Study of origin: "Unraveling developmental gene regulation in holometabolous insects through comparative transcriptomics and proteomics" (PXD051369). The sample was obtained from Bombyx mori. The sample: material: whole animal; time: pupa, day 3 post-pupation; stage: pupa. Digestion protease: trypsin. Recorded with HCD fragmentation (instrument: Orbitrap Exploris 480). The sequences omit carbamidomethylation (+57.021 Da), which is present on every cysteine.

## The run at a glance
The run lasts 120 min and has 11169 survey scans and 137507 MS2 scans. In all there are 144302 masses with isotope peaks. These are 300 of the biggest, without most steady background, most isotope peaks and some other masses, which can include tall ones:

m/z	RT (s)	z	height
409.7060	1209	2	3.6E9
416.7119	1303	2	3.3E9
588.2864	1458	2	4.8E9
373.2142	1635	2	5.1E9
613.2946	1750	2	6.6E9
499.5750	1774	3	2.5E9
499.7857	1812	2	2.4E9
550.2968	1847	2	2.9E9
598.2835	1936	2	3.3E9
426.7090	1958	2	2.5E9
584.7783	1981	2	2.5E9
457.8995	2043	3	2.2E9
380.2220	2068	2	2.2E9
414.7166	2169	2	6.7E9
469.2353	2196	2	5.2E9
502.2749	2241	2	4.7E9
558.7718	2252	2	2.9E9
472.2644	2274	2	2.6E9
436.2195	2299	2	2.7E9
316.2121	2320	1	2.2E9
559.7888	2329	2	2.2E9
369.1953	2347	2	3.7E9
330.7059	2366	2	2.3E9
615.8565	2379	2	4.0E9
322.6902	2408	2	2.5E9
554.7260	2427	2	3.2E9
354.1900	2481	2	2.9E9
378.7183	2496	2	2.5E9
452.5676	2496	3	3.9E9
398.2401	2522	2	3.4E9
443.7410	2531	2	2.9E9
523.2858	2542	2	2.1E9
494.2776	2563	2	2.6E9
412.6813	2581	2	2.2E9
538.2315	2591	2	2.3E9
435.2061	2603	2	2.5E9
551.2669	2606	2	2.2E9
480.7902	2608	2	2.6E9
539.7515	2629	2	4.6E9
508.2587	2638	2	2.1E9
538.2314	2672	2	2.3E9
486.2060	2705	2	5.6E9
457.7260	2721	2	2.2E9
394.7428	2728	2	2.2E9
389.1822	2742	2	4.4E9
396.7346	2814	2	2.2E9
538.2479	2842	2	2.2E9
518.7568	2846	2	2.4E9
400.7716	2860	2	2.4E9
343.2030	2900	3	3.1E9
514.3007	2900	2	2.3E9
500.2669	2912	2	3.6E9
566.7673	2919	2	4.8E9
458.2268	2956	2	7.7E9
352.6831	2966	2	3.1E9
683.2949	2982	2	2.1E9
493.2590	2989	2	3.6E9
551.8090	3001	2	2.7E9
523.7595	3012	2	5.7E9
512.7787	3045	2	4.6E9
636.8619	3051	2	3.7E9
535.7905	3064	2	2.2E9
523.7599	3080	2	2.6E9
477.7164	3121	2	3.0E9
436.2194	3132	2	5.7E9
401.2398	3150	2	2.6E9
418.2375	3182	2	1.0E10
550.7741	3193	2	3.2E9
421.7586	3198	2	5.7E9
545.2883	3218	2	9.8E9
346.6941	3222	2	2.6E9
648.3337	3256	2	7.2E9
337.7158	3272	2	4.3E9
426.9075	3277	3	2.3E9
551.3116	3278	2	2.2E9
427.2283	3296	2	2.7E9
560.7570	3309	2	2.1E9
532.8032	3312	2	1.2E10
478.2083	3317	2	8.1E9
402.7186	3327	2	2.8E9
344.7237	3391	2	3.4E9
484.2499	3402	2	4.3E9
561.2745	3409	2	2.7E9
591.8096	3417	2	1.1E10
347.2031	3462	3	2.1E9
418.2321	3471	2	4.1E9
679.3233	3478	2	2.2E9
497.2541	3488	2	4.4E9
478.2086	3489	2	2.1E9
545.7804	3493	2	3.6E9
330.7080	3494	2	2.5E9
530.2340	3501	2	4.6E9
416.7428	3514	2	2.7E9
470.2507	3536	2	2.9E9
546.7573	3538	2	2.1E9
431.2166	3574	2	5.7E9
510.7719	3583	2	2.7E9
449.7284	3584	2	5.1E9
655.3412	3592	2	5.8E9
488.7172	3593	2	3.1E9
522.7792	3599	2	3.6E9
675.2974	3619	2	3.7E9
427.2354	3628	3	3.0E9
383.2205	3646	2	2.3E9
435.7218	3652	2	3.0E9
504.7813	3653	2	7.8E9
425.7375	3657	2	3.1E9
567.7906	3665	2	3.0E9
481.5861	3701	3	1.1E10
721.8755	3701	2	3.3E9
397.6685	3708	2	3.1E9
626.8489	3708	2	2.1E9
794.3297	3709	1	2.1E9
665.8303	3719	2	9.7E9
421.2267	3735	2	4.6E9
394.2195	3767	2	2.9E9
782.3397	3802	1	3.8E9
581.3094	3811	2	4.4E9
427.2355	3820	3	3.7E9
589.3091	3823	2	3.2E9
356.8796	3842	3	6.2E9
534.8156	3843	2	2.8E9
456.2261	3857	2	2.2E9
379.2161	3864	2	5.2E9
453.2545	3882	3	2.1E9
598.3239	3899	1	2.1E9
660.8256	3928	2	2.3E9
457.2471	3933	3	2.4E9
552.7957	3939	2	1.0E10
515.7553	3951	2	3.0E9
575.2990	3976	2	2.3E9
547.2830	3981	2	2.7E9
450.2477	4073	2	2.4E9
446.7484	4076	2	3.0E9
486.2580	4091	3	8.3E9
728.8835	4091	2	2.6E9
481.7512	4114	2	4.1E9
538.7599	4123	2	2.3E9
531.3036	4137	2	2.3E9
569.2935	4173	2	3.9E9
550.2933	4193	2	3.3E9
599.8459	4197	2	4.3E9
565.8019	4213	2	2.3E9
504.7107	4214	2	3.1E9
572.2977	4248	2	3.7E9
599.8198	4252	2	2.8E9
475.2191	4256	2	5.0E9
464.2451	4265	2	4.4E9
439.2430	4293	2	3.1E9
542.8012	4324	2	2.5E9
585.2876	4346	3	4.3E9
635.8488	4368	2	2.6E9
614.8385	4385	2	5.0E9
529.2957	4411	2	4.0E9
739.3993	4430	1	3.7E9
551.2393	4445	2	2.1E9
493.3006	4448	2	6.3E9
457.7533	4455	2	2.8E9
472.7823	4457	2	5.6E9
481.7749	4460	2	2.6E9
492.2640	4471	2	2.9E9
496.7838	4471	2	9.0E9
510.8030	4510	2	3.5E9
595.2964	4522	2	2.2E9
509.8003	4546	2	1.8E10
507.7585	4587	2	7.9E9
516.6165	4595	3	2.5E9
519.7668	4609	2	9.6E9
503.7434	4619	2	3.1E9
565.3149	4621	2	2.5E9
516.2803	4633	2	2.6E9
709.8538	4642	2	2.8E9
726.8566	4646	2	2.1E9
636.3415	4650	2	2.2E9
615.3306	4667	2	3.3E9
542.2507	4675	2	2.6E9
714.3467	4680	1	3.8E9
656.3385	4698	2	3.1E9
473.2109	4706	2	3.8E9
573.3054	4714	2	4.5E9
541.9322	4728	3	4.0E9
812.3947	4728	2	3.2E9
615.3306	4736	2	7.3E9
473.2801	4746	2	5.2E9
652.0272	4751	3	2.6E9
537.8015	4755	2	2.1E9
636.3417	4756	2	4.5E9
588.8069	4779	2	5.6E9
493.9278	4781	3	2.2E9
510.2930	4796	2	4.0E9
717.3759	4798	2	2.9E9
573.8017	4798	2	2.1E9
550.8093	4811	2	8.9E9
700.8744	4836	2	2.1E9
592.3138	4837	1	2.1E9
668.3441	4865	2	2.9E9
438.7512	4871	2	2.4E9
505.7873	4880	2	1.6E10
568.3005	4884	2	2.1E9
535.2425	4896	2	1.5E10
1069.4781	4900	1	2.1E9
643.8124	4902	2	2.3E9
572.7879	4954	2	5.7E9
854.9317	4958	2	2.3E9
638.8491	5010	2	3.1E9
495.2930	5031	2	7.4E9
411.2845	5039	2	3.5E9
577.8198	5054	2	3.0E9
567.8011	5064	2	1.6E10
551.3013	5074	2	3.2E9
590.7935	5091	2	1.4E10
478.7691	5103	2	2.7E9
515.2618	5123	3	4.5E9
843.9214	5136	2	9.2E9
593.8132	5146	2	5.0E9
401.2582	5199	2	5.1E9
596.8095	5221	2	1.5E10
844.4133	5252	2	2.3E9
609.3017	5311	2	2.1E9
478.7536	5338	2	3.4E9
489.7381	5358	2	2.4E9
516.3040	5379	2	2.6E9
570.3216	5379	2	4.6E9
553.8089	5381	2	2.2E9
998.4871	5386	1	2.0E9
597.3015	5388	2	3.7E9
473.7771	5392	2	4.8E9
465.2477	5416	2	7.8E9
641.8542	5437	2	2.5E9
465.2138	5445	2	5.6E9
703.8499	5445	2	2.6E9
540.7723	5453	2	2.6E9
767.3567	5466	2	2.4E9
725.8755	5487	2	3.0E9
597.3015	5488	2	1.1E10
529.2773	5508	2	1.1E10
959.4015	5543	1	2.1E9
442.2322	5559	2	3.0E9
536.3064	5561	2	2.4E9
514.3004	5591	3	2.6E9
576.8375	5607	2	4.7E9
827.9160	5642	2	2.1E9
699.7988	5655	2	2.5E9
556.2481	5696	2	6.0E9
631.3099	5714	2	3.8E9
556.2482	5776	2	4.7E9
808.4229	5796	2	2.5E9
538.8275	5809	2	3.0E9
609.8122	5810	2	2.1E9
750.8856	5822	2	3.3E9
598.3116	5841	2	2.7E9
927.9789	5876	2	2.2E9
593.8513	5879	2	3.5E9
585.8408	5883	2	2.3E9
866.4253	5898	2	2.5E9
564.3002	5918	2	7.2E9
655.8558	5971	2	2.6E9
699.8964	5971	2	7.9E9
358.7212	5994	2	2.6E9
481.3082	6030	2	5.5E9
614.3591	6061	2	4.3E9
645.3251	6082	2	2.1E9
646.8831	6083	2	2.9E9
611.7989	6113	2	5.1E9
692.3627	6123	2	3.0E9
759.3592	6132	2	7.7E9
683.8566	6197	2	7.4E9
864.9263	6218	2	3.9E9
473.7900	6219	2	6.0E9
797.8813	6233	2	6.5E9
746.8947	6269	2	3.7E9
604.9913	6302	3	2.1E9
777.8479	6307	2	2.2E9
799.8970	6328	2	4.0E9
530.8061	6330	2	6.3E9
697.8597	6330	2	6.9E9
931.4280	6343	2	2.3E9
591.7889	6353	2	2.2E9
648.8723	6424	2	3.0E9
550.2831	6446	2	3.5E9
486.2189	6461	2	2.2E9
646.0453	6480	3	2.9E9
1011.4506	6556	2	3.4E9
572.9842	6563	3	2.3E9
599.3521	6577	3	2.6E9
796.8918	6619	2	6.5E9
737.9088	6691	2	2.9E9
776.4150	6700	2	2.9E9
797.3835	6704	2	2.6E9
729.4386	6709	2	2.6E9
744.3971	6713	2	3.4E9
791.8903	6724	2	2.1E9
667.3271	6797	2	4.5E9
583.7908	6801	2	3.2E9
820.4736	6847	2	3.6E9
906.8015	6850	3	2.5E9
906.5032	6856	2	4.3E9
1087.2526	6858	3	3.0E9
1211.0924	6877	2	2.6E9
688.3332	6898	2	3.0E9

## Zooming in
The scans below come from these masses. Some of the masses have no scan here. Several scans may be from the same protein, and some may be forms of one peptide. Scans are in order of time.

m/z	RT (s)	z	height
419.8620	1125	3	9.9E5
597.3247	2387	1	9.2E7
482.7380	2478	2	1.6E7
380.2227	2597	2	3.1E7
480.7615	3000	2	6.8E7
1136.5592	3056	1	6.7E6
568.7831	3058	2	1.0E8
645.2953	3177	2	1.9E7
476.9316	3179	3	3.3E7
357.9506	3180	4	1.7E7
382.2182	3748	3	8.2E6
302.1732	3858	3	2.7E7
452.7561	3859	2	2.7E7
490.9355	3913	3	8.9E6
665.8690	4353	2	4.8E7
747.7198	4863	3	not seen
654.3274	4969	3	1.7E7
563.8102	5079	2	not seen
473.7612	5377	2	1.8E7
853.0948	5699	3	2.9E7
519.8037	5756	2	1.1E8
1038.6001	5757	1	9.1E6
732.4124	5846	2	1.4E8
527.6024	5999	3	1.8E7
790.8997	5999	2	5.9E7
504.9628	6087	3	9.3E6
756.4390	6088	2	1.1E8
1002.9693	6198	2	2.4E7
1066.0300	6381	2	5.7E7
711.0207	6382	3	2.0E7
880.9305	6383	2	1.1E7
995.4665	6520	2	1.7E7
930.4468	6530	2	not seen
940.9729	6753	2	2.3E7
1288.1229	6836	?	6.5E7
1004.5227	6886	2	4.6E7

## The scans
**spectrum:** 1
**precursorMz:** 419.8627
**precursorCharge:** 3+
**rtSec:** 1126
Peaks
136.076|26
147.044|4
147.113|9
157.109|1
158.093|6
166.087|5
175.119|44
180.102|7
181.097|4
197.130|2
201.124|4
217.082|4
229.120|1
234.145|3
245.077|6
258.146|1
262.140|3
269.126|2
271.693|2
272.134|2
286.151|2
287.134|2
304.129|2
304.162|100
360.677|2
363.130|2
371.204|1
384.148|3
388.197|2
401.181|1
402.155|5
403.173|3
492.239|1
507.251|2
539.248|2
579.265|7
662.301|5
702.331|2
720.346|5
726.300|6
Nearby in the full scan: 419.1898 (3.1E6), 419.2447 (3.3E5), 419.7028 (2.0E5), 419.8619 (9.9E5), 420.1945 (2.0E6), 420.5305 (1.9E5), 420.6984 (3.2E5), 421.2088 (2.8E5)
Top hit: YQVM(ox)PHDHSK
Confidence: 0.90
Source protein: Multifunctional fusion protein (101741966, A0A8R1WLM8)
Marked peaks: 147.113 is y1; 234.145 is y2; 371.204 is y3; 720.346 is y6; 360.677 is y6++; 702.331 is y6-H2O; 539.248 is y9-NH3++; 136.076 is imm(Y)

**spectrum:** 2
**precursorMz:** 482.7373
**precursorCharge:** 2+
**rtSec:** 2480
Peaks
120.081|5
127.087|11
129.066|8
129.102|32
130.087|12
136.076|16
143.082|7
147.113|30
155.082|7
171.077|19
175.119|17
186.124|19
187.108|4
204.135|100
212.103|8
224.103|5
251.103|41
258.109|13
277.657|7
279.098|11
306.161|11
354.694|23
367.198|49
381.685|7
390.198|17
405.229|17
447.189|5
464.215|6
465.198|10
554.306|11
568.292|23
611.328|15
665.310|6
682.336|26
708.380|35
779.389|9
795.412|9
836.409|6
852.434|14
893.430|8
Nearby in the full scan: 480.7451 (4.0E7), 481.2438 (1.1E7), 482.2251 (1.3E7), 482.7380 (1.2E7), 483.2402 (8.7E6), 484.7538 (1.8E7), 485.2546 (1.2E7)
Top hit: AGGPNYVMR
Confidence: 0.99
Source protein: Multifunctional fusion protein (101741966, A0A8R1WLM8)
Marked peaks: 175.119 is y1; 306.161 is y2; 405.229 is y3; 568.292 is y4; 682.336 is y5; 779.389 is y6; 390.198 is y6++; 836.409 is y7; 893.430 is y8; 129.066 is b2; 665.310 is y5-NH3; 381.685 is y6-NH3++; 212.103 is int. GGP; 136.076 is imm(Y)

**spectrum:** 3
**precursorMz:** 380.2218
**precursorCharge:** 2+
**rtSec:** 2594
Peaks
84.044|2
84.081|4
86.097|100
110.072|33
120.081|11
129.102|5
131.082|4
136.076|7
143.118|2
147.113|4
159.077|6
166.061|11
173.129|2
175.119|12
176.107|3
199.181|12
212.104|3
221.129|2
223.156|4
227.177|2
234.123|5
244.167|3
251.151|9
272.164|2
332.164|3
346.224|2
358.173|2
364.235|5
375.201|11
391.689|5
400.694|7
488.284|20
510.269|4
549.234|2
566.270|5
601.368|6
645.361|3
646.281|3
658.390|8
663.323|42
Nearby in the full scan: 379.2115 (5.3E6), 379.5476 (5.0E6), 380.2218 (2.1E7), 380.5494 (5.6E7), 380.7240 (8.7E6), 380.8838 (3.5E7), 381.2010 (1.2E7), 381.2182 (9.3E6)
Top hit: TGLLAER
Confidence: 0.98
Source protein: Multifunctional fusion protein (101741966, A0A8R1WLM8)
Marked peaks: 175.119 is y1; 375.201 is y3; 488.284 is y4; 601.368 is y5; 658.390 is y6; 159.077 is b2; 272.164 is b3; 358.173 is y3-NH3; 131.082 is a2; 244.167 is a3; 199.181 is int. LL-CO; 227.177 is int. LL; 84.044 is imm(E-H2O); 86.097 is imm(L/I)

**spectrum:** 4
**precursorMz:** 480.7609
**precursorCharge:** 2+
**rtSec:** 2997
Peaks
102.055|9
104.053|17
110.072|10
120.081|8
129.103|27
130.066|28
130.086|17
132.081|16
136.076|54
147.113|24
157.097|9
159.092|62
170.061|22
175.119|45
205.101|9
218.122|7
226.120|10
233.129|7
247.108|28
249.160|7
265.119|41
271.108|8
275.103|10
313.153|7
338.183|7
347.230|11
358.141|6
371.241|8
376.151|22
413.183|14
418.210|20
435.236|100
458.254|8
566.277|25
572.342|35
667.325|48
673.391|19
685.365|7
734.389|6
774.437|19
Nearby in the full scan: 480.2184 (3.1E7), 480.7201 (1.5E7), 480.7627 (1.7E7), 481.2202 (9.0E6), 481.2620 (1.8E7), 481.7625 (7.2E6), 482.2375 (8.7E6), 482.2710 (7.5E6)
Top hit: WTTPQSIK
Confidence: 0.99
Source protein: Multifunctional fusion protein (101741966, A0A8R1WLM8)
Marked peaks: 147.113 is y1; 347.230 is y3; 572.342 is y5; 673.391 is y6; 774.437 is y7; 129.103 is y1-H2O; 130.086 is y1-NH3; 313.153 is int. PQS; 159.092 is imm(W)

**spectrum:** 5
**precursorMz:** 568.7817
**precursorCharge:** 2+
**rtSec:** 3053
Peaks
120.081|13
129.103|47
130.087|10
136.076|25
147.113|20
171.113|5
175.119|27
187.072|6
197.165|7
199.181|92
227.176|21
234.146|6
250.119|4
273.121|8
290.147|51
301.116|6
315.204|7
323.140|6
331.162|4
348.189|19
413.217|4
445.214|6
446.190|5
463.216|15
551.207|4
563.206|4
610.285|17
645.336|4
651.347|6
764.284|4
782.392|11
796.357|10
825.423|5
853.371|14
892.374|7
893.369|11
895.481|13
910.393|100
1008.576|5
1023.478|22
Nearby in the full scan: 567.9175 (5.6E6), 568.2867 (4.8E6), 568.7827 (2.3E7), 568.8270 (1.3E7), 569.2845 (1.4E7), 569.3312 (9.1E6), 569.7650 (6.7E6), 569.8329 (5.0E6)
Top hit: ILGGGEFDNSK
Confidence: 0.99
Source protein: Multifunctional fusion protein (101741966, A0A8R1WLM8)
Marked peaks: 147.113 is y1; 234.146 is y2; 348.189 is y3; 463.216 is y4; 610.285 is y5; 796.357 is y7; 853.371 is y8; 910.393 is y9; 1023.478 is y10; 227.176 is b2; 129.103 is y1-H2O; 130.087 is y1-NH3; 331.162 is y3-NH3; 446.190 is y4-NH3; 892.374 is y9-H2O; 893.369 is y9-NH3; 199.181 is a2; 171.113 is int. LG; 187.072 is int. GE; 301.116 is int. GGGE; 120.081 is imm(F)

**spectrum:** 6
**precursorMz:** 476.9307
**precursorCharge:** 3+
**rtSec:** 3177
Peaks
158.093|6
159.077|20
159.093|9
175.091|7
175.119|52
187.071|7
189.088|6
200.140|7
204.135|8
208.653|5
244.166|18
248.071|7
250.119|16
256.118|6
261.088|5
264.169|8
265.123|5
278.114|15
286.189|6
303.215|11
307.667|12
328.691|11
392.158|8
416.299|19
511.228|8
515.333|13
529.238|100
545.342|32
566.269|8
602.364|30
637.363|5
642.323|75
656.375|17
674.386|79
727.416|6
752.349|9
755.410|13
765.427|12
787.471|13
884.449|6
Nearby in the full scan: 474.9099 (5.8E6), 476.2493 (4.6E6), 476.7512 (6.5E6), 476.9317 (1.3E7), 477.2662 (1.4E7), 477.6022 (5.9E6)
Top hit: ERQDLIEELKR
Confidence: 0.99
Source protein: Multifunctional fusion protein (101741966, A0A8R1WLM8)
Marked peaks: 175.119 is y1; 303.215 is y2; 416.299 is y3; 208.653 is y3++; 545.342 is y4; 674.386 is y5; 787.471 is y6; 529.238 is b4; 265.123 is b4++; 642.323 is b5; 755.410 is b6; 884.449 is b7; 158.093 is y1-NH3; 286.189 is y2-NH3; 200.140 is y3-NH3++; 264.169 is y4-H2O++; 656.375 is y5-H2O; 328.691 is y5-H2O++; 511.228 is b4-H2O; 256.118 is b4-H2O++; 727.416 is a6

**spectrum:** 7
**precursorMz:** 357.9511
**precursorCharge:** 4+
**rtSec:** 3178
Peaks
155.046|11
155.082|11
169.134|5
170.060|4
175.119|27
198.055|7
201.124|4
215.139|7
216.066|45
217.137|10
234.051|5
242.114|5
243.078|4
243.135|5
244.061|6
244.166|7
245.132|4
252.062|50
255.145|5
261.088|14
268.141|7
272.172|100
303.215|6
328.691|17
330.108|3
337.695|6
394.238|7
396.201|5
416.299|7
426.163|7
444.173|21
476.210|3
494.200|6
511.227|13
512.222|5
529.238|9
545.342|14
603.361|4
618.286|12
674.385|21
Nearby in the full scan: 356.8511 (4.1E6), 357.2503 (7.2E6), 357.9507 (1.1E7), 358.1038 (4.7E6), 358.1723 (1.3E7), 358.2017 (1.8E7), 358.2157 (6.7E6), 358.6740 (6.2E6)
Same neutral mass as scan 6, in a different charge state and at about the same time. Shared peaks include scan 6's b4, y1, y2, y3, y4 and y5.
Top hit: ERQDLIEELKR
Confidence: 0.99
Source protein: Multifunctional fusion protein (101741966, A0A8R1WLM8)
Marked peaks: 175.119 is y1; 303.215 is y2; 416.299 is y3; 545.342 is y4; 674.385 is y5; 337.695 is y5++; 394.238 is y6++; 529.238 is b4; 328.691 is y5-H2O++; 268.141 is b2-H2O; 396.201 is b3-H2O; 511.227 is b4-H2O

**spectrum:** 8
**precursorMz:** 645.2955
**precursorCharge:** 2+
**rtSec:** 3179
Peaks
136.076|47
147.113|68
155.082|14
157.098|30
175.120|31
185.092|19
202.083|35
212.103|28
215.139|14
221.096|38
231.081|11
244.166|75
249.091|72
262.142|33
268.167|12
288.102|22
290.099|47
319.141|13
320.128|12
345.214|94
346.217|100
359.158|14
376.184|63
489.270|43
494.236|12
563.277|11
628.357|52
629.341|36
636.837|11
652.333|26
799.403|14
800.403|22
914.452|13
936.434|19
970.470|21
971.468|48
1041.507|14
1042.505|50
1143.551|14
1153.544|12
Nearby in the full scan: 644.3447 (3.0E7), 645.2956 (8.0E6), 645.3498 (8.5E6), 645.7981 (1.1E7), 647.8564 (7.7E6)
Top hit: M(ox)TAGNFYINDK
Confidence: 0.99
Source protein: Multifunctional fusion protein (101741966, A0A8R1WLM8)
Marked peaks: 147.113 is y1; 262.142 is y2; 376.184 is y3; 489.270 is y4; 652.333 is y5; 799.403 is y6; 970.470 is y8; 1041.507 is y9; 249.091 is b2; 320.128 is b3; 359.158 is y3-NH3; 185.092 is b2-CH4SO; 231.081 is b2-H2O; 221.096 is a2; 319.141 is int. GNF; 136.076 is imm(Y)

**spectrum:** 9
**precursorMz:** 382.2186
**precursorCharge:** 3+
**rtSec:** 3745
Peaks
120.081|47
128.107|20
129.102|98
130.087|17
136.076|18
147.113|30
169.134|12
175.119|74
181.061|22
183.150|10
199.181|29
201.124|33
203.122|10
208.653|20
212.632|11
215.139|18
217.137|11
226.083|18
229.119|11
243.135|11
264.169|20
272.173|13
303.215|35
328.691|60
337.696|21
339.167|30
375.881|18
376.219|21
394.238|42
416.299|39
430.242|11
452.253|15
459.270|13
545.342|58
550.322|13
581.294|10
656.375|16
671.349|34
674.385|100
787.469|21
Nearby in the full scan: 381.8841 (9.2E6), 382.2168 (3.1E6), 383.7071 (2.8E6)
Top hit: QDLIEELKR as its M+1 isotope
Confidence: 0.99
Source protein: Multifunctional fusion protein (101741966, A0A8R1WLM8)
Marked peaks: 175.119 is y1; 303.215 is y2; 416.299 is y3; 208.653 is y3++; 545.342 is y4; 674.385 is y5; 337.696 is y5++; 787.469 is y6; 394.238 is y6++; 264.169 is y4-H2O++; 656.375 is y5-H2O; 328.691 is y5-H2O++; 226.083 is b2-H2O; 339.167 is b3-H2O; 452.253 is b4-H2O; 581.294 is b5-H2O; 375.881 is p-H2O+++; 201.124 is int. DL-CO; 215.139 is int. IE-CO; 229.119 is int. DL; 243.135 is int. IE; 376.219 is p-H2O+++ M+1

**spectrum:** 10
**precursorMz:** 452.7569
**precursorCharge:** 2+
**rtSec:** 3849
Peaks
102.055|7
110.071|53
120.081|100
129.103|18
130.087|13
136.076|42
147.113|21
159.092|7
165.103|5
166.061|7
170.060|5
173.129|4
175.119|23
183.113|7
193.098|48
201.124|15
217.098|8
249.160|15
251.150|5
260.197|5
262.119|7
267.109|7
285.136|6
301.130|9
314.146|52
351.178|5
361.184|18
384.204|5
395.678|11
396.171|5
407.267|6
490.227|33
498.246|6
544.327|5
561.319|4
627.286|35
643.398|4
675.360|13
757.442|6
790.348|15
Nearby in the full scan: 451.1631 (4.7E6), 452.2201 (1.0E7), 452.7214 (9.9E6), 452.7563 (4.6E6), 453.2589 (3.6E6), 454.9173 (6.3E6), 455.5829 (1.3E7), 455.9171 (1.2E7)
Top hit: FNVHFLK
Confidence: 0.99
Source protein: Multifunctional fusion protein (101741966, A0A8R1WLM8)
Marked peaks: 147.113 is y1; 260.197 is y2; 407.267 is y3; 544.327 is y4; 643.398 is y5; 757.442 is y6; 262.119 is b2; 361.184 is b3; 498.246 is b4; 129.103 is y1-H2O; 130.087 is y1-NH3; 351.178 is int. NVH; 384.204 is int. VHF; 110.071 is imm(H); 120.081 is imm(F)

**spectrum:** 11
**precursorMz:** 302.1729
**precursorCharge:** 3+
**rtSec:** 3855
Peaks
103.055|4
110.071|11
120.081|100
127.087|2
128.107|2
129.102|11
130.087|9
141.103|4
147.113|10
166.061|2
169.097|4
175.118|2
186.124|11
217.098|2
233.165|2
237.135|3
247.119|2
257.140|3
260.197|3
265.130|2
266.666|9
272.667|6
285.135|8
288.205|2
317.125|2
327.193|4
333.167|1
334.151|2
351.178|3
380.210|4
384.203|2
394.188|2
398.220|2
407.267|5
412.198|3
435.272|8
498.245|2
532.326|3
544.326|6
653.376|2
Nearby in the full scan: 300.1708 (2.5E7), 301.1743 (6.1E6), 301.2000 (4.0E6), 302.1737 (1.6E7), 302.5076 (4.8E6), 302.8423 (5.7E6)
The same neutral mass as scan 10, in a different charge state and at about the same time. The peaks in common include scan 10's b4, y1, y2, y3 and y4.
Top hit: FNVHFLK
Confidence: 0.99
Source protein: Multifunctional fusion protein (101741966, A0A8R1WLM8)
Marked peaks: 147.113 is y1; 260.197 is y2; 407.267 is y3; 544.326 is y4; 272.667 is y4++; 498.245 is b4; 129.102 is y1-H2O; 130.087 is y1-NH3; 237.135 is int. VH; 257.140 is int. HF-CO; 285.135 is int. HF; 351.178 is int. NVH; 384.203 is int. VHF; 398.220 is int. HFL; 110.071 is imm(H); 120.081 is imm(F)

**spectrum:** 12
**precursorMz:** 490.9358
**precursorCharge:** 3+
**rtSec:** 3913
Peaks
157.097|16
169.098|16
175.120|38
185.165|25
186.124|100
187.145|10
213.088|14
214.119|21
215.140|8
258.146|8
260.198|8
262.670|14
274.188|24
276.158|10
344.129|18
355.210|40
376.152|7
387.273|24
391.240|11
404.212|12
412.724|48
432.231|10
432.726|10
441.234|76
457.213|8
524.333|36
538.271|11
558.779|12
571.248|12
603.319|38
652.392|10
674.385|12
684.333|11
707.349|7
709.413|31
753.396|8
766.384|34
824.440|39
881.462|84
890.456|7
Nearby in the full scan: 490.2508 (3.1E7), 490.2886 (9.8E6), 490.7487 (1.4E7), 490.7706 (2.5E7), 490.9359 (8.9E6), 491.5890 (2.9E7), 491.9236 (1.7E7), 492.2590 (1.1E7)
Top hit: unassigned

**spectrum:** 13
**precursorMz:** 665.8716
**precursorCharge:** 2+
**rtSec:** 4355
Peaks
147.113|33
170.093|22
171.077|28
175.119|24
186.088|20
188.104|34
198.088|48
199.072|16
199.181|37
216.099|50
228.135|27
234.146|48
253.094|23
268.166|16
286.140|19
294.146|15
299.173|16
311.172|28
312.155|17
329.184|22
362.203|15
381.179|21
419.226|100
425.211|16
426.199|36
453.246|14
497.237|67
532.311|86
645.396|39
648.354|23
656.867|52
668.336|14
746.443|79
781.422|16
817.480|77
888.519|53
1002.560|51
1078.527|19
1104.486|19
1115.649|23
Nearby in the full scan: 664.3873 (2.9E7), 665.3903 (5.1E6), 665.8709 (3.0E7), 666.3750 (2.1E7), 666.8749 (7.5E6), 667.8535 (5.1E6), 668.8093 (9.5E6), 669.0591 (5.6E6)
Top hit: QSLNAATILGQSK
Confidence: 0.99
Source protein: Multifunctional fusion protein (101741966, A0A8R1WLM8)
Marked peaks: 147.113 is y1; 234.146 is y2; 362.203 is y3; 419.226 is y4; 532.311 is y5; 645.396 is y6; 746.443 is y7; 817.480 is y8; 888.519 is y9; 1002.560 is y10; 1115.649 is y11; 216.099 is b2; 329.184 is b3; 198.088 is b2-H2O; 199.072 is b2-NH3; 311.172 is b3-H2O; 312.155 is b3-NH3; 426.199 is b4-NH3; 497.237 is b5-NH3; 668.336 is b7-H2O; 781.422 is b8-H2O; 188.104 is a2; 656.867 is p-H2O++; 186.088 is int. NA; 228.135 is int. LN; 299.173 is int. LNA

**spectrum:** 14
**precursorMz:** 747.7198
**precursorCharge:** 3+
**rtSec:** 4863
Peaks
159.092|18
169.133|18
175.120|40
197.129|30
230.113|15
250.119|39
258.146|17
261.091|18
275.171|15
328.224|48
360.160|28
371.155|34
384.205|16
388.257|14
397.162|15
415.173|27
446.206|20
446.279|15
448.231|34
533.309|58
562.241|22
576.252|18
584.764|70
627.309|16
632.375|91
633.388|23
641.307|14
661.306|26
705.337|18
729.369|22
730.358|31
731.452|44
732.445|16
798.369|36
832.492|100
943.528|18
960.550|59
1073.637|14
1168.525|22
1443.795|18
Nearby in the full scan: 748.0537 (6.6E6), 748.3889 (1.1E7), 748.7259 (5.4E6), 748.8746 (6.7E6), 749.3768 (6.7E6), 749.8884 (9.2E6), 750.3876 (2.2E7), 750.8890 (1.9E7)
Top hit: NYHFVHPSADIQTVVSGTIR
Confidence: 0.99
Source protein: Multifunctional fusion protein (101741966, A0A8R1WLM8)
Marked peaks: 175.120 is y1; 446.279 is y4; 533.309 is y5; 632.375 is y6; 731.452 is y7; 832.492 is y8; 960.550 is y9; 1073.637 is y10; 1443.795 is y14; 415.173 is b3; 562.241 is b4; 661.306 is b5; 798.369 is b6; 1168.525 is b10; 584.764 is b10++; 641.307 is b11++; 705.337 is b12++; 943.528 is y9-NH3; 261.091 is b2-NH3; 397.162 is b3-H2O; 576.252 is b10-NH3++; 250.119 is a2; 230.113 is int. QT; 371.155 is int. PSAD; 384.205 is int. HFV

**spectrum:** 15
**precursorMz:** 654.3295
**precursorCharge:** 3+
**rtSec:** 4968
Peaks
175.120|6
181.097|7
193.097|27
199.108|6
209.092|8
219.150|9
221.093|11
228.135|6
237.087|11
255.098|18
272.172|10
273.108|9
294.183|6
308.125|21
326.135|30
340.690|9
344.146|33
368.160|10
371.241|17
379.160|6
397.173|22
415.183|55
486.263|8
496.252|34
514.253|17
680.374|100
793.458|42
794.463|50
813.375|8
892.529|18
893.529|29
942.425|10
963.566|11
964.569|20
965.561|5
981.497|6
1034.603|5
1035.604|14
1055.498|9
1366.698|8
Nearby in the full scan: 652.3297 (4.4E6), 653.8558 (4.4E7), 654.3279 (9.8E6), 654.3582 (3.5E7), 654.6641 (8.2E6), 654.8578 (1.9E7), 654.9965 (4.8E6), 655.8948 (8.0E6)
Top hit: GYFVQPTIIETTDPHDK
Confidence: 0.90
Source protein: Multifunctional fusion protein (101741966, A0A8R1WLM8)
Marked peaks: 496.252 is y4; 813.375 is y7; 942.425 is y8; 1055.498 is y9; 1366.698 is y12; 221.093 is b2; 368.160 is b3; 193.097 is a2

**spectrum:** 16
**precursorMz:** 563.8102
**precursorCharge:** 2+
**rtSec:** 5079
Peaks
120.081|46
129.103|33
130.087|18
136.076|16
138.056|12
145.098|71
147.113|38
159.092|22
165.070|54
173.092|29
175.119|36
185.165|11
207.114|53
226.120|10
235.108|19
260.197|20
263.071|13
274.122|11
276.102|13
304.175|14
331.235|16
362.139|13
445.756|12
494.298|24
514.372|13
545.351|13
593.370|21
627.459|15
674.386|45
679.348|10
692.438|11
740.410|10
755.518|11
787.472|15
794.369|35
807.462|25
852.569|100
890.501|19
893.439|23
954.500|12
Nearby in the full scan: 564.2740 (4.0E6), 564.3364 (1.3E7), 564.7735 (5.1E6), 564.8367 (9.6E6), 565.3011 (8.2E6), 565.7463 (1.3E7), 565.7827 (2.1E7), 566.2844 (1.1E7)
Relative to scan 6, this peptide measures about 302.16 Da lighter. Shared peaks include scan 6's y1, y4, y5 and y6.
Top hit: (pyro)-QDLIEELKR
Confidence: 0.85
Other candidates: LYQVEYALK, 0.10
The fragments do not clearly separate these candidates.
Source protein: Multifunctional fusion protein (101741966, A0A8R1WLM8)
Marked peaks, taking the likeliest candidate: 175.119 is y1; 545.351 is y4; 674.386 is y5; 787.472 is y6
Probably co-isolated: M(ox)QPQILLLR/2 at m/z 564.33, with 276.102 is b2; 514.372 is y4; 627.459 is y5; 755.518 is y6; 852.569 is y7

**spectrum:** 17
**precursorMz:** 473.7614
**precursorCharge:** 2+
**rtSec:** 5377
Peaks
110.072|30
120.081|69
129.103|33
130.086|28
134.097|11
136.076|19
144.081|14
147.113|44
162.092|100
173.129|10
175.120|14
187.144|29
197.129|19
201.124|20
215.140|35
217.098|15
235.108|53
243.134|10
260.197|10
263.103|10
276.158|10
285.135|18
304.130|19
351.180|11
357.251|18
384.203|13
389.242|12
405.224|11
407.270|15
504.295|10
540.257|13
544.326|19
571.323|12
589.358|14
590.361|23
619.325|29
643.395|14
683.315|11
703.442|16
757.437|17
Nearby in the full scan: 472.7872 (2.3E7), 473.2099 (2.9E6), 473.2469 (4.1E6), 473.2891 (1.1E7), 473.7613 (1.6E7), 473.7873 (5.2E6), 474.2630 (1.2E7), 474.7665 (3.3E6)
Relative to scan 10, the neutral mass is about 42.01 Da heavier. Recurring here: that scan's y1, y2, y3, y4, y5 and y6. Moved by the same mass: that scan's b2 to 304.130, b4 to 540.257.
Top hit: (ac)-FNVHFLK
Confidence: 0.85
Source protein: Multifunctional fusion protein (101741966, A0A8R1WLM8)
Marked peaks: 147.113 is y1; 260.197 is y2; 407.270 is y3; 544.326 is y4; 643.395 is y5; 757.437 is y6; 304.130 is b2; 540.257 is b4; 129.103 is y1-H2O; 130.086 is y1-NH3; 162.092 is a1; 285.135 is int. HF; 351.180 is int. NVH; 384.203 is int. VHF; 110.072 is imm(H); 120.081 is imm(F)

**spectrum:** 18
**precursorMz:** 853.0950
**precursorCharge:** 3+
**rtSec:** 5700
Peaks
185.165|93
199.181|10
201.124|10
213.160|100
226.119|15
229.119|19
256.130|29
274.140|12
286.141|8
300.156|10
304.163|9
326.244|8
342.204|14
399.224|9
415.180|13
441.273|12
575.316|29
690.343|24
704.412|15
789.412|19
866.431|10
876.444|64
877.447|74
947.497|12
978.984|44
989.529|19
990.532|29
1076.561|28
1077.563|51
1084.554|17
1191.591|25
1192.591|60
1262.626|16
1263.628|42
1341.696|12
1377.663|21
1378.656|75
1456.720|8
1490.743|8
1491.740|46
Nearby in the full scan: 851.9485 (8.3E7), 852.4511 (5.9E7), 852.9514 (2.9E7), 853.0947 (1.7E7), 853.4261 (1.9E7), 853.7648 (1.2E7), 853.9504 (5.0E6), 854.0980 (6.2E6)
Top hit: SSVVDLPQFQDGSIHNEPVLGYR
Confidence: 0.90
Source protein: Multifunctional fusion protein (101741966, A0A8R1WLM8)
Marked peaks: 704.412 is y6; 947.497 is y8; 1084.554 is y9; 1341.696 is y12; 1456.720 is y13; 866.431 is y15++; 978.984 is y17++; 274.140 is b3; 256.130 is b3-H2O

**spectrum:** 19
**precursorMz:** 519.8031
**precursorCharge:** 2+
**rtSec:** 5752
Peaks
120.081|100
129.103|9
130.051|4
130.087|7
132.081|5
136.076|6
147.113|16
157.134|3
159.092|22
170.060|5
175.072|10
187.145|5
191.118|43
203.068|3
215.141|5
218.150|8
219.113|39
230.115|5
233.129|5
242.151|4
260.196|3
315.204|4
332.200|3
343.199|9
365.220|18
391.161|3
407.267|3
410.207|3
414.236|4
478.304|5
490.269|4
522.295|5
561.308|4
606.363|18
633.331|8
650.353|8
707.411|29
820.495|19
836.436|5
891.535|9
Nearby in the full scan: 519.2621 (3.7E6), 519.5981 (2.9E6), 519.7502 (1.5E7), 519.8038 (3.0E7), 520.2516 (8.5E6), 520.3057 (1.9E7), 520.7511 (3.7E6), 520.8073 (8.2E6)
Top hit: FALTGAIFAK
Confidence: 0.99
Source protein: Multifunctional fusion protein (101741966, A0A8R1WLM8)
Marked peaks: 147.113 is y1; 218.150 is y2; 365.220 is y3; 478.304 is y4; 606.363 is y6; 707.411 is y7; 820.495 is y8; 891.535 is y9; 219.113 is b2; 332.200 is b3; 490.269 is b5; 561.308 is b6; 129.103 is y1-H2O; 130.087 is y1-NH3; 191.118 is a2; 187.145 is int. LT-CO; 215.141 is int. LT; 230.115 is int. TGA; 242.151 is int. GAI; 343.199 is int. ALTG; 120.081 is imm(F)
Probably co-isolated: DSWQDFLK/2 at m/z 519.75, with 203.068 is b2; 260.196 is y2; 407.267 is y3; 522.295 is y4; 650.353 is y5; 836.436 is y6

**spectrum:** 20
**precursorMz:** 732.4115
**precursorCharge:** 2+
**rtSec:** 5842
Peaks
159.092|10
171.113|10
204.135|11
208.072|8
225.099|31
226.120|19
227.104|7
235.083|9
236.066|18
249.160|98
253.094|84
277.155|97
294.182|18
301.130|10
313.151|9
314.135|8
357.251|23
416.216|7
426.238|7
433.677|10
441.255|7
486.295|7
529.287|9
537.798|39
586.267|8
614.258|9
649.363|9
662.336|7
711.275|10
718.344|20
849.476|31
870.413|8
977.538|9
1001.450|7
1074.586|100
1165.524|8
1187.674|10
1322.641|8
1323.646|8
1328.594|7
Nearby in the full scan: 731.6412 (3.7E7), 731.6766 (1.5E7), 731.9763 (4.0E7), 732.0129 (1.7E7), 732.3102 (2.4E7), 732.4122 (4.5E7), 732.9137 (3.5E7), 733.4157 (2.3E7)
Top hit: IYIPQSLYEPIK
Confidence: 0.99
Source protein: Multifunctional fusion protein (101741966, A0A8R1WLM8)
Marked peaks: 357.251 is y3; 486.295 is y4; 649.363 is y5; 849.476 is y7; 977.538 is y8; 1074.586 is y9; 537.798 is y9++; 1187.674 is y10; 277.155 is b2; 529.287 is y9-NH3++; 249.160 is a2; 226.120 is int. PQ; 227.104 is int. EP; 313.151 is int. PQS; 426.238 is int. IPQS; 718.344 is int. PQSLYE

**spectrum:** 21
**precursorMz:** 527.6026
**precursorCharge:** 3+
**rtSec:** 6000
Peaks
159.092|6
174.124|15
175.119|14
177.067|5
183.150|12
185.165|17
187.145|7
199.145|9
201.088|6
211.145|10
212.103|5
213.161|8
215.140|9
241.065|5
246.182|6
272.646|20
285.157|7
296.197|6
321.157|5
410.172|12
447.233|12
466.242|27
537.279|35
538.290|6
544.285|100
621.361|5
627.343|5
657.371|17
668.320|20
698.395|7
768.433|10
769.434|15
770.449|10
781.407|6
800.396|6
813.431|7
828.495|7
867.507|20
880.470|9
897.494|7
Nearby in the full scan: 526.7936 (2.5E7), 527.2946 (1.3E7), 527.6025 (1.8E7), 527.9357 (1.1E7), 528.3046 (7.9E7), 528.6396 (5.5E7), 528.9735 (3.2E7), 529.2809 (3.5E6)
Top hit: IWQTAAELMAGAYR
Confidence: 0.90
Source protein: Multifunctional fusion protein (101741966, A0A8R1WLM8)
Marked peaks: 175.119 is y1; 466.242 is y4; 537.279 is y5; 668.320 is y6; 781.407 is y7; 800.396 is b7; 321.157 is y2-NH3; 159.092 is imm(W)
Probably co-isolated: IVTLMSAPIIPNSAR/3 at m/z 528.31, with 213.161 is b2; 447.233 is y4; 544.285 is y5; 657.371 is y6; 770.449 is y7; 867.507 is y8

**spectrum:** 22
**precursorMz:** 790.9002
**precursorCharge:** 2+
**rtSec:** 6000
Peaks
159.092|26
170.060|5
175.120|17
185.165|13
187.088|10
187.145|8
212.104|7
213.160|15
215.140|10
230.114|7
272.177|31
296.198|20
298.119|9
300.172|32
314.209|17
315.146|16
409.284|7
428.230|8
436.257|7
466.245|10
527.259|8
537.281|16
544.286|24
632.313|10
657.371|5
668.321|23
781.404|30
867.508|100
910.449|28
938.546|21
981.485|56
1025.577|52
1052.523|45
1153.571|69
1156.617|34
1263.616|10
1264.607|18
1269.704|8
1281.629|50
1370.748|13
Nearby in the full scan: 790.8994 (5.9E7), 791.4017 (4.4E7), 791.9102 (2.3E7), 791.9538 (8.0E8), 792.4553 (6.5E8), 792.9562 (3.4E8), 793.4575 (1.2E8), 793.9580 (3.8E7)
Same neutral mass as scan 21, at another charge and at about the same time. Recurring here: that scan's y1, y4, y5, y6 and y7.
Top hit: IWQTAAELMAGAYR
Confidence: 0.98
Source protein: Multifunctional fusion protein (101741966, A0A8R1WLM8)
Marked peaks: 175.120 is y1; 466.245 is y4; 537.281 is y5; 668.321 is y6; 781.404 is y7; 910.449 is y8; 981.485 is y9; 1052.523 is y10; 1153.571 is y11; 1281.629 is y12; 300.172 is b2; 428.230 is b3; 1263.616 is y12-H2O; 1264.607 is y12-NH3; 632.313 is y12-H2O++; 272.177 is a2; 212.104 is int. QT-H2O; 230.114 is int. QT; 315.146 is int. WQ; 159.092 is imm(W)

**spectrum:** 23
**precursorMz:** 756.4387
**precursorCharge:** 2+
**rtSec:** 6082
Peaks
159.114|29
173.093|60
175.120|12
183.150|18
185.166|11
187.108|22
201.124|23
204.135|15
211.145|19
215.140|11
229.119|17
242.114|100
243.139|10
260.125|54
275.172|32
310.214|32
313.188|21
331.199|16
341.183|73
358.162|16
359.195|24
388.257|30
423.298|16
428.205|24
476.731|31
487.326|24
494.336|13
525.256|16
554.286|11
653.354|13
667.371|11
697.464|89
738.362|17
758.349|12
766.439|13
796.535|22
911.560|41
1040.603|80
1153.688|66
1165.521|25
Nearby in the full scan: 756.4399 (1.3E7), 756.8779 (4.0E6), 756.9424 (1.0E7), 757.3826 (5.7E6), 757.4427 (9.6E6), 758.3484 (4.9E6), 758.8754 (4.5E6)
Top hit: TASVIEDVPIVIAGK
Confidence: 0.99
Source protein: Multifunctional fusion protein (101741966, A0A8R1WLM8)
Marked peaks: 204.135 is y2; 275.172 is y3; 388.257 is y4; 487.326 is y5; 697.464 is y7; 796.535 is y8; 911.560 is y9; 1040.603 is y10; 1153.688 is y11; 173.093 is b2; 260.125 is b3; 359.195 is b4; 187.108 is y2-NH3; 242.114 is b3-H2O; 341.183 is b4-H2O; 331.199 is a4; 183.150 is int. PI-CO; 211.145 is int. PI; 310.214 is int. VPI; 358.162 is int. IED; 423.298 is int. PIVI; 494.336 is int. PIVIA

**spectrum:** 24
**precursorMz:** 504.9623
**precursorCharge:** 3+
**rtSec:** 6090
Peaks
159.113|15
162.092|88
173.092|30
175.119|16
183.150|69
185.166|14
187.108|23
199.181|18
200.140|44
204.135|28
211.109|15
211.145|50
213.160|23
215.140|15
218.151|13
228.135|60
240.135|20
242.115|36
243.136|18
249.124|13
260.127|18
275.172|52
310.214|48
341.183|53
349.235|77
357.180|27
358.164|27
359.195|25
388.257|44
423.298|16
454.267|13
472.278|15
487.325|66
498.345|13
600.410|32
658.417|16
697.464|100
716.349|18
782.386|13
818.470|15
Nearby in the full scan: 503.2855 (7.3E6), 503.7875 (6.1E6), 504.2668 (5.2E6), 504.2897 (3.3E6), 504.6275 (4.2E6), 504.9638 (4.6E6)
Top hit: TASVIEDVPIVIAGK as its M+1 isotope
Confidence: 0.99
Source protein: Multifunctional fusion protein (101741966, A0A8R1WLM8)
Marked peaks: 204.135 is y2; 275.172 is y3; 388.257 is y4; 487.325 is y5; 600.410 is y6; 697.464 is y7; 349.235 is y7++; 173.092 is b2; 260.127 is b3; 359.195 is b4; 472.278 is b5; 716.349 is b7; 187.108 is y2-NH3; 242.115 is b3-H2O; 341.183 is b4-H2O; 454.267 is b5-H2O; 183.150 is int. PI-CO; 185.166 is int. VI-CO; 211.145 is int. PI; 213.160 is int. VI; 215.140 is int. IE-CO; 243.136 is int. IE; 310.214 is int. VPI; 358.164 is int. IED; 423.298 is int. PIVI

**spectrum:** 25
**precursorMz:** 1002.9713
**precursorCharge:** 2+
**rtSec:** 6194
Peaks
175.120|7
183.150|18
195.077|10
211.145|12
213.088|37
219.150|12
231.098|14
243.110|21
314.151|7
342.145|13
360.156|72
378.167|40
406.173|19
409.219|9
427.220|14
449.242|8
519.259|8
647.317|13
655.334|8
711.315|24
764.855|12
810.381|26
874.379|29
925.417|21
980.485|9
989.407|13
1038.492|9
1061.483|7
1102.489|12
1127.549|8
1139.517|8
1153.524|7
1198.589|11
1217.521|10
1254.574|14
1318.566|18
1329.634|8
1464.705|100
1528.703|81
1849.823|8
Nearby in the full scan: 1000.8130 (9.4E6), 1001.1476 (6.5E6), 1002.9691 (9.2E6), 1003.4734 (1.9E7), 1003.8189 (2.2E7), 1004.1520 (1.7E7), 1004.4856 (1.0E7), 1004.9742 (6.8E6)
Top hit: ETFVPLTDIDYPYM(ox)RE
Confidence: 0.99
Source protein: Multifunctional fusion protein (101741966, A0A8R1WLM8)
Marked peaks: 711.315 is y5; 874.379 is y6; 989.407 is y7; 1102.489 is y8; 1217.521 is y9; 1318.566 is y10; 1528.703 is y12; 764.855 is y12++; 231.098 is b2; 378.167 is b3; 647.317 is y5-CH4SO; 810.381 is y6-CH4SO; 1038.492 is y8-CH4SO; 1153.524 is y9-CH4SO; 1254.574 is y10-CH4SO; 1464.705 is y12-CH4SO; 213.088 is b2-H2O; 360.156 is b3-H2O; 183.150 is int. PL-CO; 211.145 is int. PL; 427.220 is int. PLTD; 655.334 is int. PLTDID
Probably co-isolated: NQYLVLGVGTNPNGDHMAFGVNSVDSFR/3 at m/z 1003.48, with 175.120 is y1; 243.110 is b2; 406.173 is b3; 409.219 is y3; 519.259 is b4; 980.485 is y9; 1127.549 is y10; 1198.589 is y11; 1329.634 is y12; 1849.823 is y17

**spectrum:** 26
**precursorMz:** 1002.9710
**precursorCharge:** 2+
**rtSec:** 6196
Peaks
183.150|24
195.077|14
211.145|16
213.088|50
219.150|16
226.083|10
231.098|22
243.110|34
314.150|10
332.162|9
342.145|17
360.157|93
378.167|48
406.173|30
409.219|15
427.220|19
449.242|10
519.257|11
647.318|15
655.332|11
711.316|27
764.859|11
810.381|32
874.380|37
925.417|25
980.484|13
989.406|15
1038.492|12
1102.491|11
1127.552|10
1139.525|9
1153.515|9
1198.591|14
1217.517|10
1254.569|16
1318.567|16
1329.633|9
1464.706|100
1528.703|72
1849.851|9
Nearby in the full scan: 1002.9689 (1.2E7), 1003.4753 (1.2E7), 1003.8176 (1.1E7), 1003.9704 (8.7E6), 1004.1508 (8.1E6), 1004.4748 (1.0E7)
The same precursor as scan 25 and at about the same time. The peaks in common include scan 25's y5, y6, y7, y8, y9, y10, y12 and y12++.
Top hit: ETFVPLTDIDYPYM(ox)RE
Confidence: 0.99
Source protein: Multifunctional fusion protein (101741966, A0A8R1WLM8)
Marked peaks: 711.316 is y5; 874.380 is y6; 989.406 is y7; 1102.491 is y8; 1217.517 is y9; 1318.567 is y10; 1528.703 is y12; 764.859 is y12++; 231.098 is b2; 378.167 is b3; 647.318 is y5-CH4SO; 810.381 is y6-CH4SO; 1038.492 is y8-CH4SO; 1153.515 is y9-CH4SO; 1254.569 is y10-CH4SO; 1464.706 is y12-CH4SO; 213.088 is b2-H2O; 360.157 is b3-H2O; 183.150 is int. PL-CO; 211.145 is int. PL; 427.220 is int. PLTD; 655.332 is int. PLTDID
Probably co-isolated: NQYLVLGVGTNPNGDHMAFGVNSVDSFR/3 at m/z 1003.48, with 243.110 is b2; 406.173 is b3; 409.219 is y3; 519.257 is b4; 980.484 is y9; 1127.552 is y10; 1198.591 is y11; 1329.633 is y12

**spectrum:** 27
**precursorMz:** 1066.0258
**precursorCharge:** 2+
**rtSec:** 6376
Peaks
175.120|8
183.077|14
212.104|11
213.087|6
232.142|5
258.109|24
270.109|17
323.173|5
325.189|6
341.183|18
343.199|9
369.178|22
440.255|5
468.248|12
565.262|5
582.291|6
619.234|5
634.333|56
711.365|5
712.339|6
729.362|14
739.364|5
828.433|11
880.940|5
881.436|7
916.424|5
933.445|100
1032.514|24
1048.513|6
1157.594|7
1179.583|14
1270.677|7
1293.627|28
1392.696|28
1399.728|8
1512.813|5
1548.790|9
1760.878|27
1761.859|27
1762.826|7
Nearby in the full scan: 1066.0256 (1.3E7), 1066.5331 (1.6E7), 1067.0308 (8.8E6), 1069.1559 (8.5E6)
Top hit: EAGLPDGVVNFVPSDGPTFGR
Confidence: 0.99
Source protein: Multifunctional fusion protein (101741966, A0A8R1WLM8)
Marked peaks: 175.120 is y1; 232.142 is y2; 634.333 is y6; 933.445 is y9; 1032.514 is y10; 1179.583 is y11; 1293.627 is y12; 1392.696 is y13; 1548.790 is y15; 1760.878 is y17; 880.940 is y17++; 258.109 is b3; 468.248 is b5; 739.364 is b8; 916.424 is y9-NH3; 183.077 is b2-H2O; 565.262 is b6-H2O; 440.255 is a5; 711.365 is a8; 213.087 is int. PD; 270.109 is int. PDG; 369.178 is int. PDGV; 582.291 is int. PDGVVN; 881.436 is y17++ M+1

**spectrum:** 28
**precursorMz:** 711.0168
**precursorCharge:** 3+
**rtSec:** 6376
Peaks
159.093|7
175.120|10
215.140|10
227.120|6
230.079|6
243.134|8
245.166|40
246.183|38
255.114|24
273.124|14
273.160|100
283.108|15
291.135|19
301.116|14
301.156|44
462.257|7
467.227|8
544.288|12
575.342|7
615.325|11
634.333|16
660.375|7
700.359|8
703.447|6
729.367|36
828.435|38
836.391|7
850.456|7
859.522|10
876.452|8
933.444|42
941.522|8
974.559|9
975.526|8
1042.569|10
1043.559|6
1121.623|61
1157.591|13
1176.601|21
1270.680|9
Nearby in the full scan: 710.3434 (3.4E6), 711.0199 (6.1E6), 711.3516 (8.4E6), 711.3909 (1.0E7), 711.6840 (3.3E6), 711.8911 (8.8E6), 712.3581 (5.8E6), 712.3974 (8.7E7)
The same neutral mass as scan 27, at another charge and at about the same time. The peaks in common include scan 27's y1, y6 and y9.
Top hit: EAGLPDGVVNFVPSDGPTFGR
Confidence: 0.60
Source protein: Multifunctional fusion protein (101741966, A0A8R1WLM8), if the peptide is right
Marked peaks: 175.120 is y1; 634.333 is y6; 836.391 is y8; 933.444 is y9; 467.227 is y9++

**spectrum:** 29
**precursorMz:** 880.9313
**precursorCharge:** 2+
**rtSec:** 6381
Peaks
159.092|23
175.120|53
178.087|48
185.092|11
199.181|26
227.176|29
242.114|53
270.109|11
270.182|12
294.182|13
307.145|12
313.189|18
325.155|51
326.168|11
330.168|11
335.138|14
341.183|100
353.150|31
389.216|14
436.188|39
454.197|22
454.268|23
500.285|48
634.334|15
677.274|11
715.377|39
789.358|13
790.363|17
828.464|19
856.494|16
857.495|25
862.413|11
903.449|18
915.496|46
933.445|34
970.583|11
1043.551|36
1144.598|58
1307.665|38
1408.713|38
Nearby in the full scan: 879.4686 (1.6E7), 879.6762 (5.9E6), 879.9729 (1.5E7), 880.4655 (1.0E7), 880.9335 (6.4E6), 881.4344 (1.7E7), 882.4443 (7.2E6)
Top hit: PDGVVNFVPSDGPTFGR
Confidence: 0.30
Source protein: Multifunctional fusion protein (101741966, A0A8R1WLM8), if the peptide is right
Marked peaks: 175.120 is y1; 634.334 is y6; 933.445 is y9; 270.109 is b3; 185.092 is a2; 242.114 is a3

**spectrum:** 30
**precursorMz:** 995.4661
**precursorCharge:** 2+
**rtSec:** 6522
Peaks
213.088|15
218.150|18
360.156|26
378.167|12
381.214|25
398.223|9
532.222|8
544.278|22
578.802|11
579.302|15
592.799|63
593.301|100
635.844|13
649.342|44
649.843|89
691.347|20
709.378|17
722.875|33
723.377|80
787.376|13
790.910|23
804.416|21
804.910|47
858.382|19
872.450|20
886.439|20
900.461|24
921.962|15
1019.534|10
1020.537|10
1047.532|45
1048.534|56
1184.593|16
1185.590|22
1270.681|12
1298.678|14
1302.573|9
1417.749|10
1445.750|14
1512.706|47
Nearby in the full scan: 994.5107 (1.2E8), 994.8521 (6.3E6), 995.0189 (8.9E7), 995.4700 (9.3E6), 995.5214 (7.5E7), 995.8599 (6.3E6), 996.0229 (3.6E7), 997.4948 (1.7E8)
Top hit: ETFVPLTDIDYPYMRE as its M+1 isotope
Confidence: 0.80
Source protein: Multifunctional fusion protein (101741966, A0A8R1WLM8), if the peptide is right
Marked peaks: 858.382 is y6; 1302.573 is y10; 1512.706 is y12; 378.167 is b3; 213.088 is b2-H2O; 360.156 is b3-H2O

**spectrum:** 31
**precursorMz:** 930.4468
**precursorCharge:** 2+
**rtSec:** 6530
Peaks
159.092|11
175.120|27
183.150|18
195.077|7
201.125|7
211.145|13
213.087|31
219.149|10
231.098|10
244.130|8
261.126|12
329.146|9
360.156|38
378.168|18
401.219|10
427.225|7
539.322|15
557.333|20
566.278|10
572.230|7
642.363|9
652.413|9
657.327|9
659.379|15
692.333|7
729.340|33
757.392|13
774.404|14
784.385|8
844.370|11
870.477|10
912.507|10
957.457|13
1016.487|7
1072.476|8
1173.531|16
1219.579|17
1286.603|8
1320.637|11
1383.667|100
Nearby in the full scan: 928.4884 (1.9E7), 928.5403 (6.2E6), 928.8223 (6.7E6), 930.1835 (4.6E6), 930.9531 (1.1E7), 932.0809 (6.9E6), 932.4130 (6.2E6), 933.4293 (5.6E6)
Compared with scan 26, the neutral mass is about 145.05 Da lighter. The peaks in common include scan 26's b2 and b3. Moved by the same mass: that scan's y5 to 566.278 (y4 here), y6 to 729.340 (y5 here), y7 to 844.370 (y6 here), y8 to 957.457 (y7 here), y9 to 1072.476 (y8 here).
Top hit: ETFVPLTDIDYPYMR
Confidence: 0.99
Source protein: Multifunctional fusion protein (101741966, A0A8R1WLM8)
Marked peaks: 175.120 is y1; 566.278 is y4; 729.340 is y5; 844.370 is y6; 957.457 is y7; 1072.476 is y8; 1173.531 is y9; 1286.603 is y10; 1383.667 is y11; 692.333 is y11++; 231.098 is b2; 378.168 is b3; 213.087 is b2-H2O; 360.156 is b3-H2O; 183.150 is int. PL-CO; 211.145 is int. PL; 261.126 is int. YP

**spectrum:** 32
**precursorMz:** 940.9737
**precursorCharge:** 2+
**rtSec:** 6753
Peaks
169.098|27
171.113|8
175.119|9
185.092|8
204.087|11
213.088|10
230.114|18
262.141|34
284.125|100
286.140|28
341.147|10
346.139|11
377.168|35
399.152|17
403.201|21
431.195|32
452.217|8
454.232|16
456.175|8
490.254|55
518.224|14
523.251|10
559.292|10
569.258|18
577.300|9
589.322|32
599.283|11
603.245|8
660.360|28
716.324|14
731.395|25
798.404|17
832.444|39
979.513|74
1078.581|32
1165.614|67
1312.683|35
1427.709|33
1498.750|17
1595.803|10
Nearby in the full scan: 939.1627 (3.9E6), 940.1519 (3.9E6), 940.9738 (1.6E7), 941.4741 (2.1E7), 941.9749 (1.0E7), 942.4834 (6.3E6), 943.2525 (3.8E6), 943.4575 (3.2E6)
Top hit: IGDPADFSVFTAAVIDDK
Confidence: 0.90
Source protein: Multifunctional fusion protein (101741966, A0A8R1WLM8)
Marked peaks: 262.141 is y2; 377.168 is y3; 490.254 is y4; 589.322 is y5; 660.360 is y6; 731.395 is y7; 832.444 is y8; 979.513 is y9; 1078.581 is y10; 1165.614 is y11; 1312.683 is y12; 1427.709 is y13; 1498.750 is y14; 1595.803 is y15; 798.404 is y15++; 171.113 is b2; 286.140 is b3; 454.232 is b5; 569.258 is b6; 716.324 is b7; 169.098 is int. PA; 185.092 is int. DP-CO; 213.088 is int. DP; 284.125 is int. DPA; 341.147 is int. GDPA; 399.152 is int. DPAD; 431.195 is int. PADF; 518.224 is int. PADFS

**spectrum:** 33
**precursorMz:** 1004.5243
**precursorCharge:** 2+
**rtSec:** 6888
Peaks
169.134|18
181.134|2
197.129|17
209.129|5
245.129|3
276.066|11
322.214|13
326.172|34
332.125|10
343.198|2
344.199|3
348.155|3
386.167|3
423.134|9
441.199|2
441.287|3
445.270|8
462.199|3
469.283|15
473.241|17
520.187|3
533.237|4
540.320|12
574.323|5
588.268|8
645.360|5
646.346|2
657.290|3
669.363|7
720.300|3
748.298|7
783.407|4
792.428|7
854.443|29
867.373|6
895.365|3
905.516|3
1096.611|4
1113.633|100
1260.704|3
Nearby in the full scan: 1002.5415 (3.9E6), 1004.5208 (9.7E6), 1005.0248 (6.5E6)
Top hit: SVIQAEIDAAAELIDFFR
Confidence: 0.55
Other candidates: HYEDIAIKLGTDSAYRR, 0.05
The fragments do not clearly separate these candidates.
Source protein: Multifunctional fusion protein (101741966, A0A8R1WLM8), if the peptide is right
Marked peaks, taking the likeliest candidate: 792.428 is y6-H2O

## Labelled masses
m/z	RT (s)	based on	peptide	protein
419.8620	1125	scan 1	YQVM(ox)PHDHSK	Multifunctional fusion protein (A0A8R1WLM8)
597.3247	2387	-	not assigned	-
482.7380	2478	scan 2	AGGPNYVMR	Multifunctional fusion protein (A0A8R1WLM8)
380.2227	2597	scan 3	TGLLAER	Multifunctional fusion protein (A0A8R1WLM8)
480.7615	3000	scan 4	WTTPQSIK	Multifunctional fusion protein (A0A8R1WLM8)
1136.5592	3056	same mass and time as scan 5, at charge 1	ILGGGEFDNSK	Multifunctional fusion protein (A0A8R1WLM8)
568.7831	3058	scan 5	ILGGGEFDNSK	Multifunctional fusion protein (A0A8R1WLM8)
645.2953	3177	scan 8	M(ox)TAGNFYINDK	Multifunctional fusion protein (A0A8R1WLM8)
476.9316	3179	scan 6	ERQDLIEELKR	Multifunctional fusion protein (A0A8R1WLM8)
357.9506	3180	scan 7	ERQDLIEELKR	Multifunctional fusion protein (A0A8R1WLM8)
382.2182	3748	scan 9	QDLIEELKR as its M+1 isotope	Multifunctional fusion protein (A0A8R1WLM8)
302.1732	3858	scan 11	FNVHFLK	Multifunctional fusion protein (A0A8R1WLM8)
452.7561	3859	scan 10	FNVHFLK	Multifunctional fusion protein (A0A8R1WLM8)
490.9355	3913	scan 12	not assigned	-
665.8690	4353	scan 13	QSLNAATILGQSK	Multifunctional fusion protein (A0A8R1WLM8)
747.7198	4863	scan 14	NYHFVHPSADIQTVVSGTIR	Multifunctional fusion protein (A0A8R1WLM8)
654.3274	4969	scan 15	GYFVQPTIIETTDPHDK	Multifunctional fusion protein (A0A8R1WLM8)
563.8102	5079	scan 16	(pyro)-QDLIEELKR	Multifunctional fusion protein (A0A8R1WLM8)
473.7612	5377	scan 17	(ac)-FNVHFLK	Multifunctional fusion protein (A0A8R1WLM8)
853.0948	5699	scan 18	SSVVDLPQFQDGSIHNEPVLGYR	Multifunctional fusion protein (A0A8R1WLM8)
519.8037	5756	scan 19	FALTGAIFAK	Multifunctional fusion protein (A0A8R1WLM8)
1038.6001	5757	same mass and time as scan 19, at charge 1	FALTGAIFAK	Multifunctional fusion protein (A0A8R1WLM8)
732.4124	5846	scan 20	IYIPQSLYEPIK	Multifunctional fusion protein (A0A8R1WLM8)
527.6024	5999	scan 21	IWQTAAELMAGAYR	Multifunctional fusion protein (A0A8R1WLM8)
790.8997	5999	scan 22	IWQTAAELMAGAYR	Multifunctional fusion protein (A0A8R1WLM8)
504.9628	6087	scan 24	TASVIEDVPIVIAGK as its M+1 isotope	Multifunctional fusion protein (A0A8R1WLM8)
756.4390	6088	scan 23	TASVIEDVPIVIAGK	Multifunctional fusion protein (A0A8R1WLM8)
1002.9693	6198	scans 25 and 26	ETFVPLTDIDYPYM(ox)RE	Multifunctional fusion protein (A0A8R1WLM8)
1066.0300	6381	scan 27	EAGLPDGVVNFVPSDGPTFGR	Multifunctional fusion protein (A0A8R1WLM8)
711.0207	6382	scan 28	EAGLPDGVVNFVPSDGPTFGR (uncertain)	Multifunctional fusion protein (A0A8R1WLM8), if the peptide is right
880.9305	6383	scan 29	PDGVVNFVPSDGPTFGR (only a guess)	Multifunctional fusion protein (A0A8R1WLM8), if the peptide is right
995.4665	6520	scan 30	ETFVPLTDIDYPYMRE as its M+1 isotope (uncertain)	Multifunctional fusion protein (A0A8R1WLM8), if the peptide is right
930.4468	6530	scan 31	ETFVPLTDIDYPYMR	Multifunctional fusion protein (A0A8R1WLM8)
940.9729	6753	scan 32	IGDPADFSVFTAAVIDDK	Multifunctional fusion protein (A0A8R1WLM8)
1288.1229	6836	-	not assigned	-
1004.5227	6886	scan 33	SVIQAEIDAAAELIDFFR (uncertain)	Multifunctional fusion protein (A0A8R1WLM8), if the peptide is right

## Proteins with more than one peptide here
- Scans 1, 2, 3, 4, 5, 6, 7, 8, 9, 10, 11, 13, 14, 15, 16, 17, 18, 19, 20, 21, 22, 23, 24, 25, 26, 27, 31 and 32: 21 peptides of Multifunctional fusion protein (101741966, A0A8R1WLM8). These scans cover residues 19-41, 46-71, 80-89, 127-153, 172-178, 253-273, 321-340, 356-374, 379-396, 416-443, 477-486, 500-510 and 533-565 of its 565 residues. Scans 28, 29, 30 and 33 may belong here too.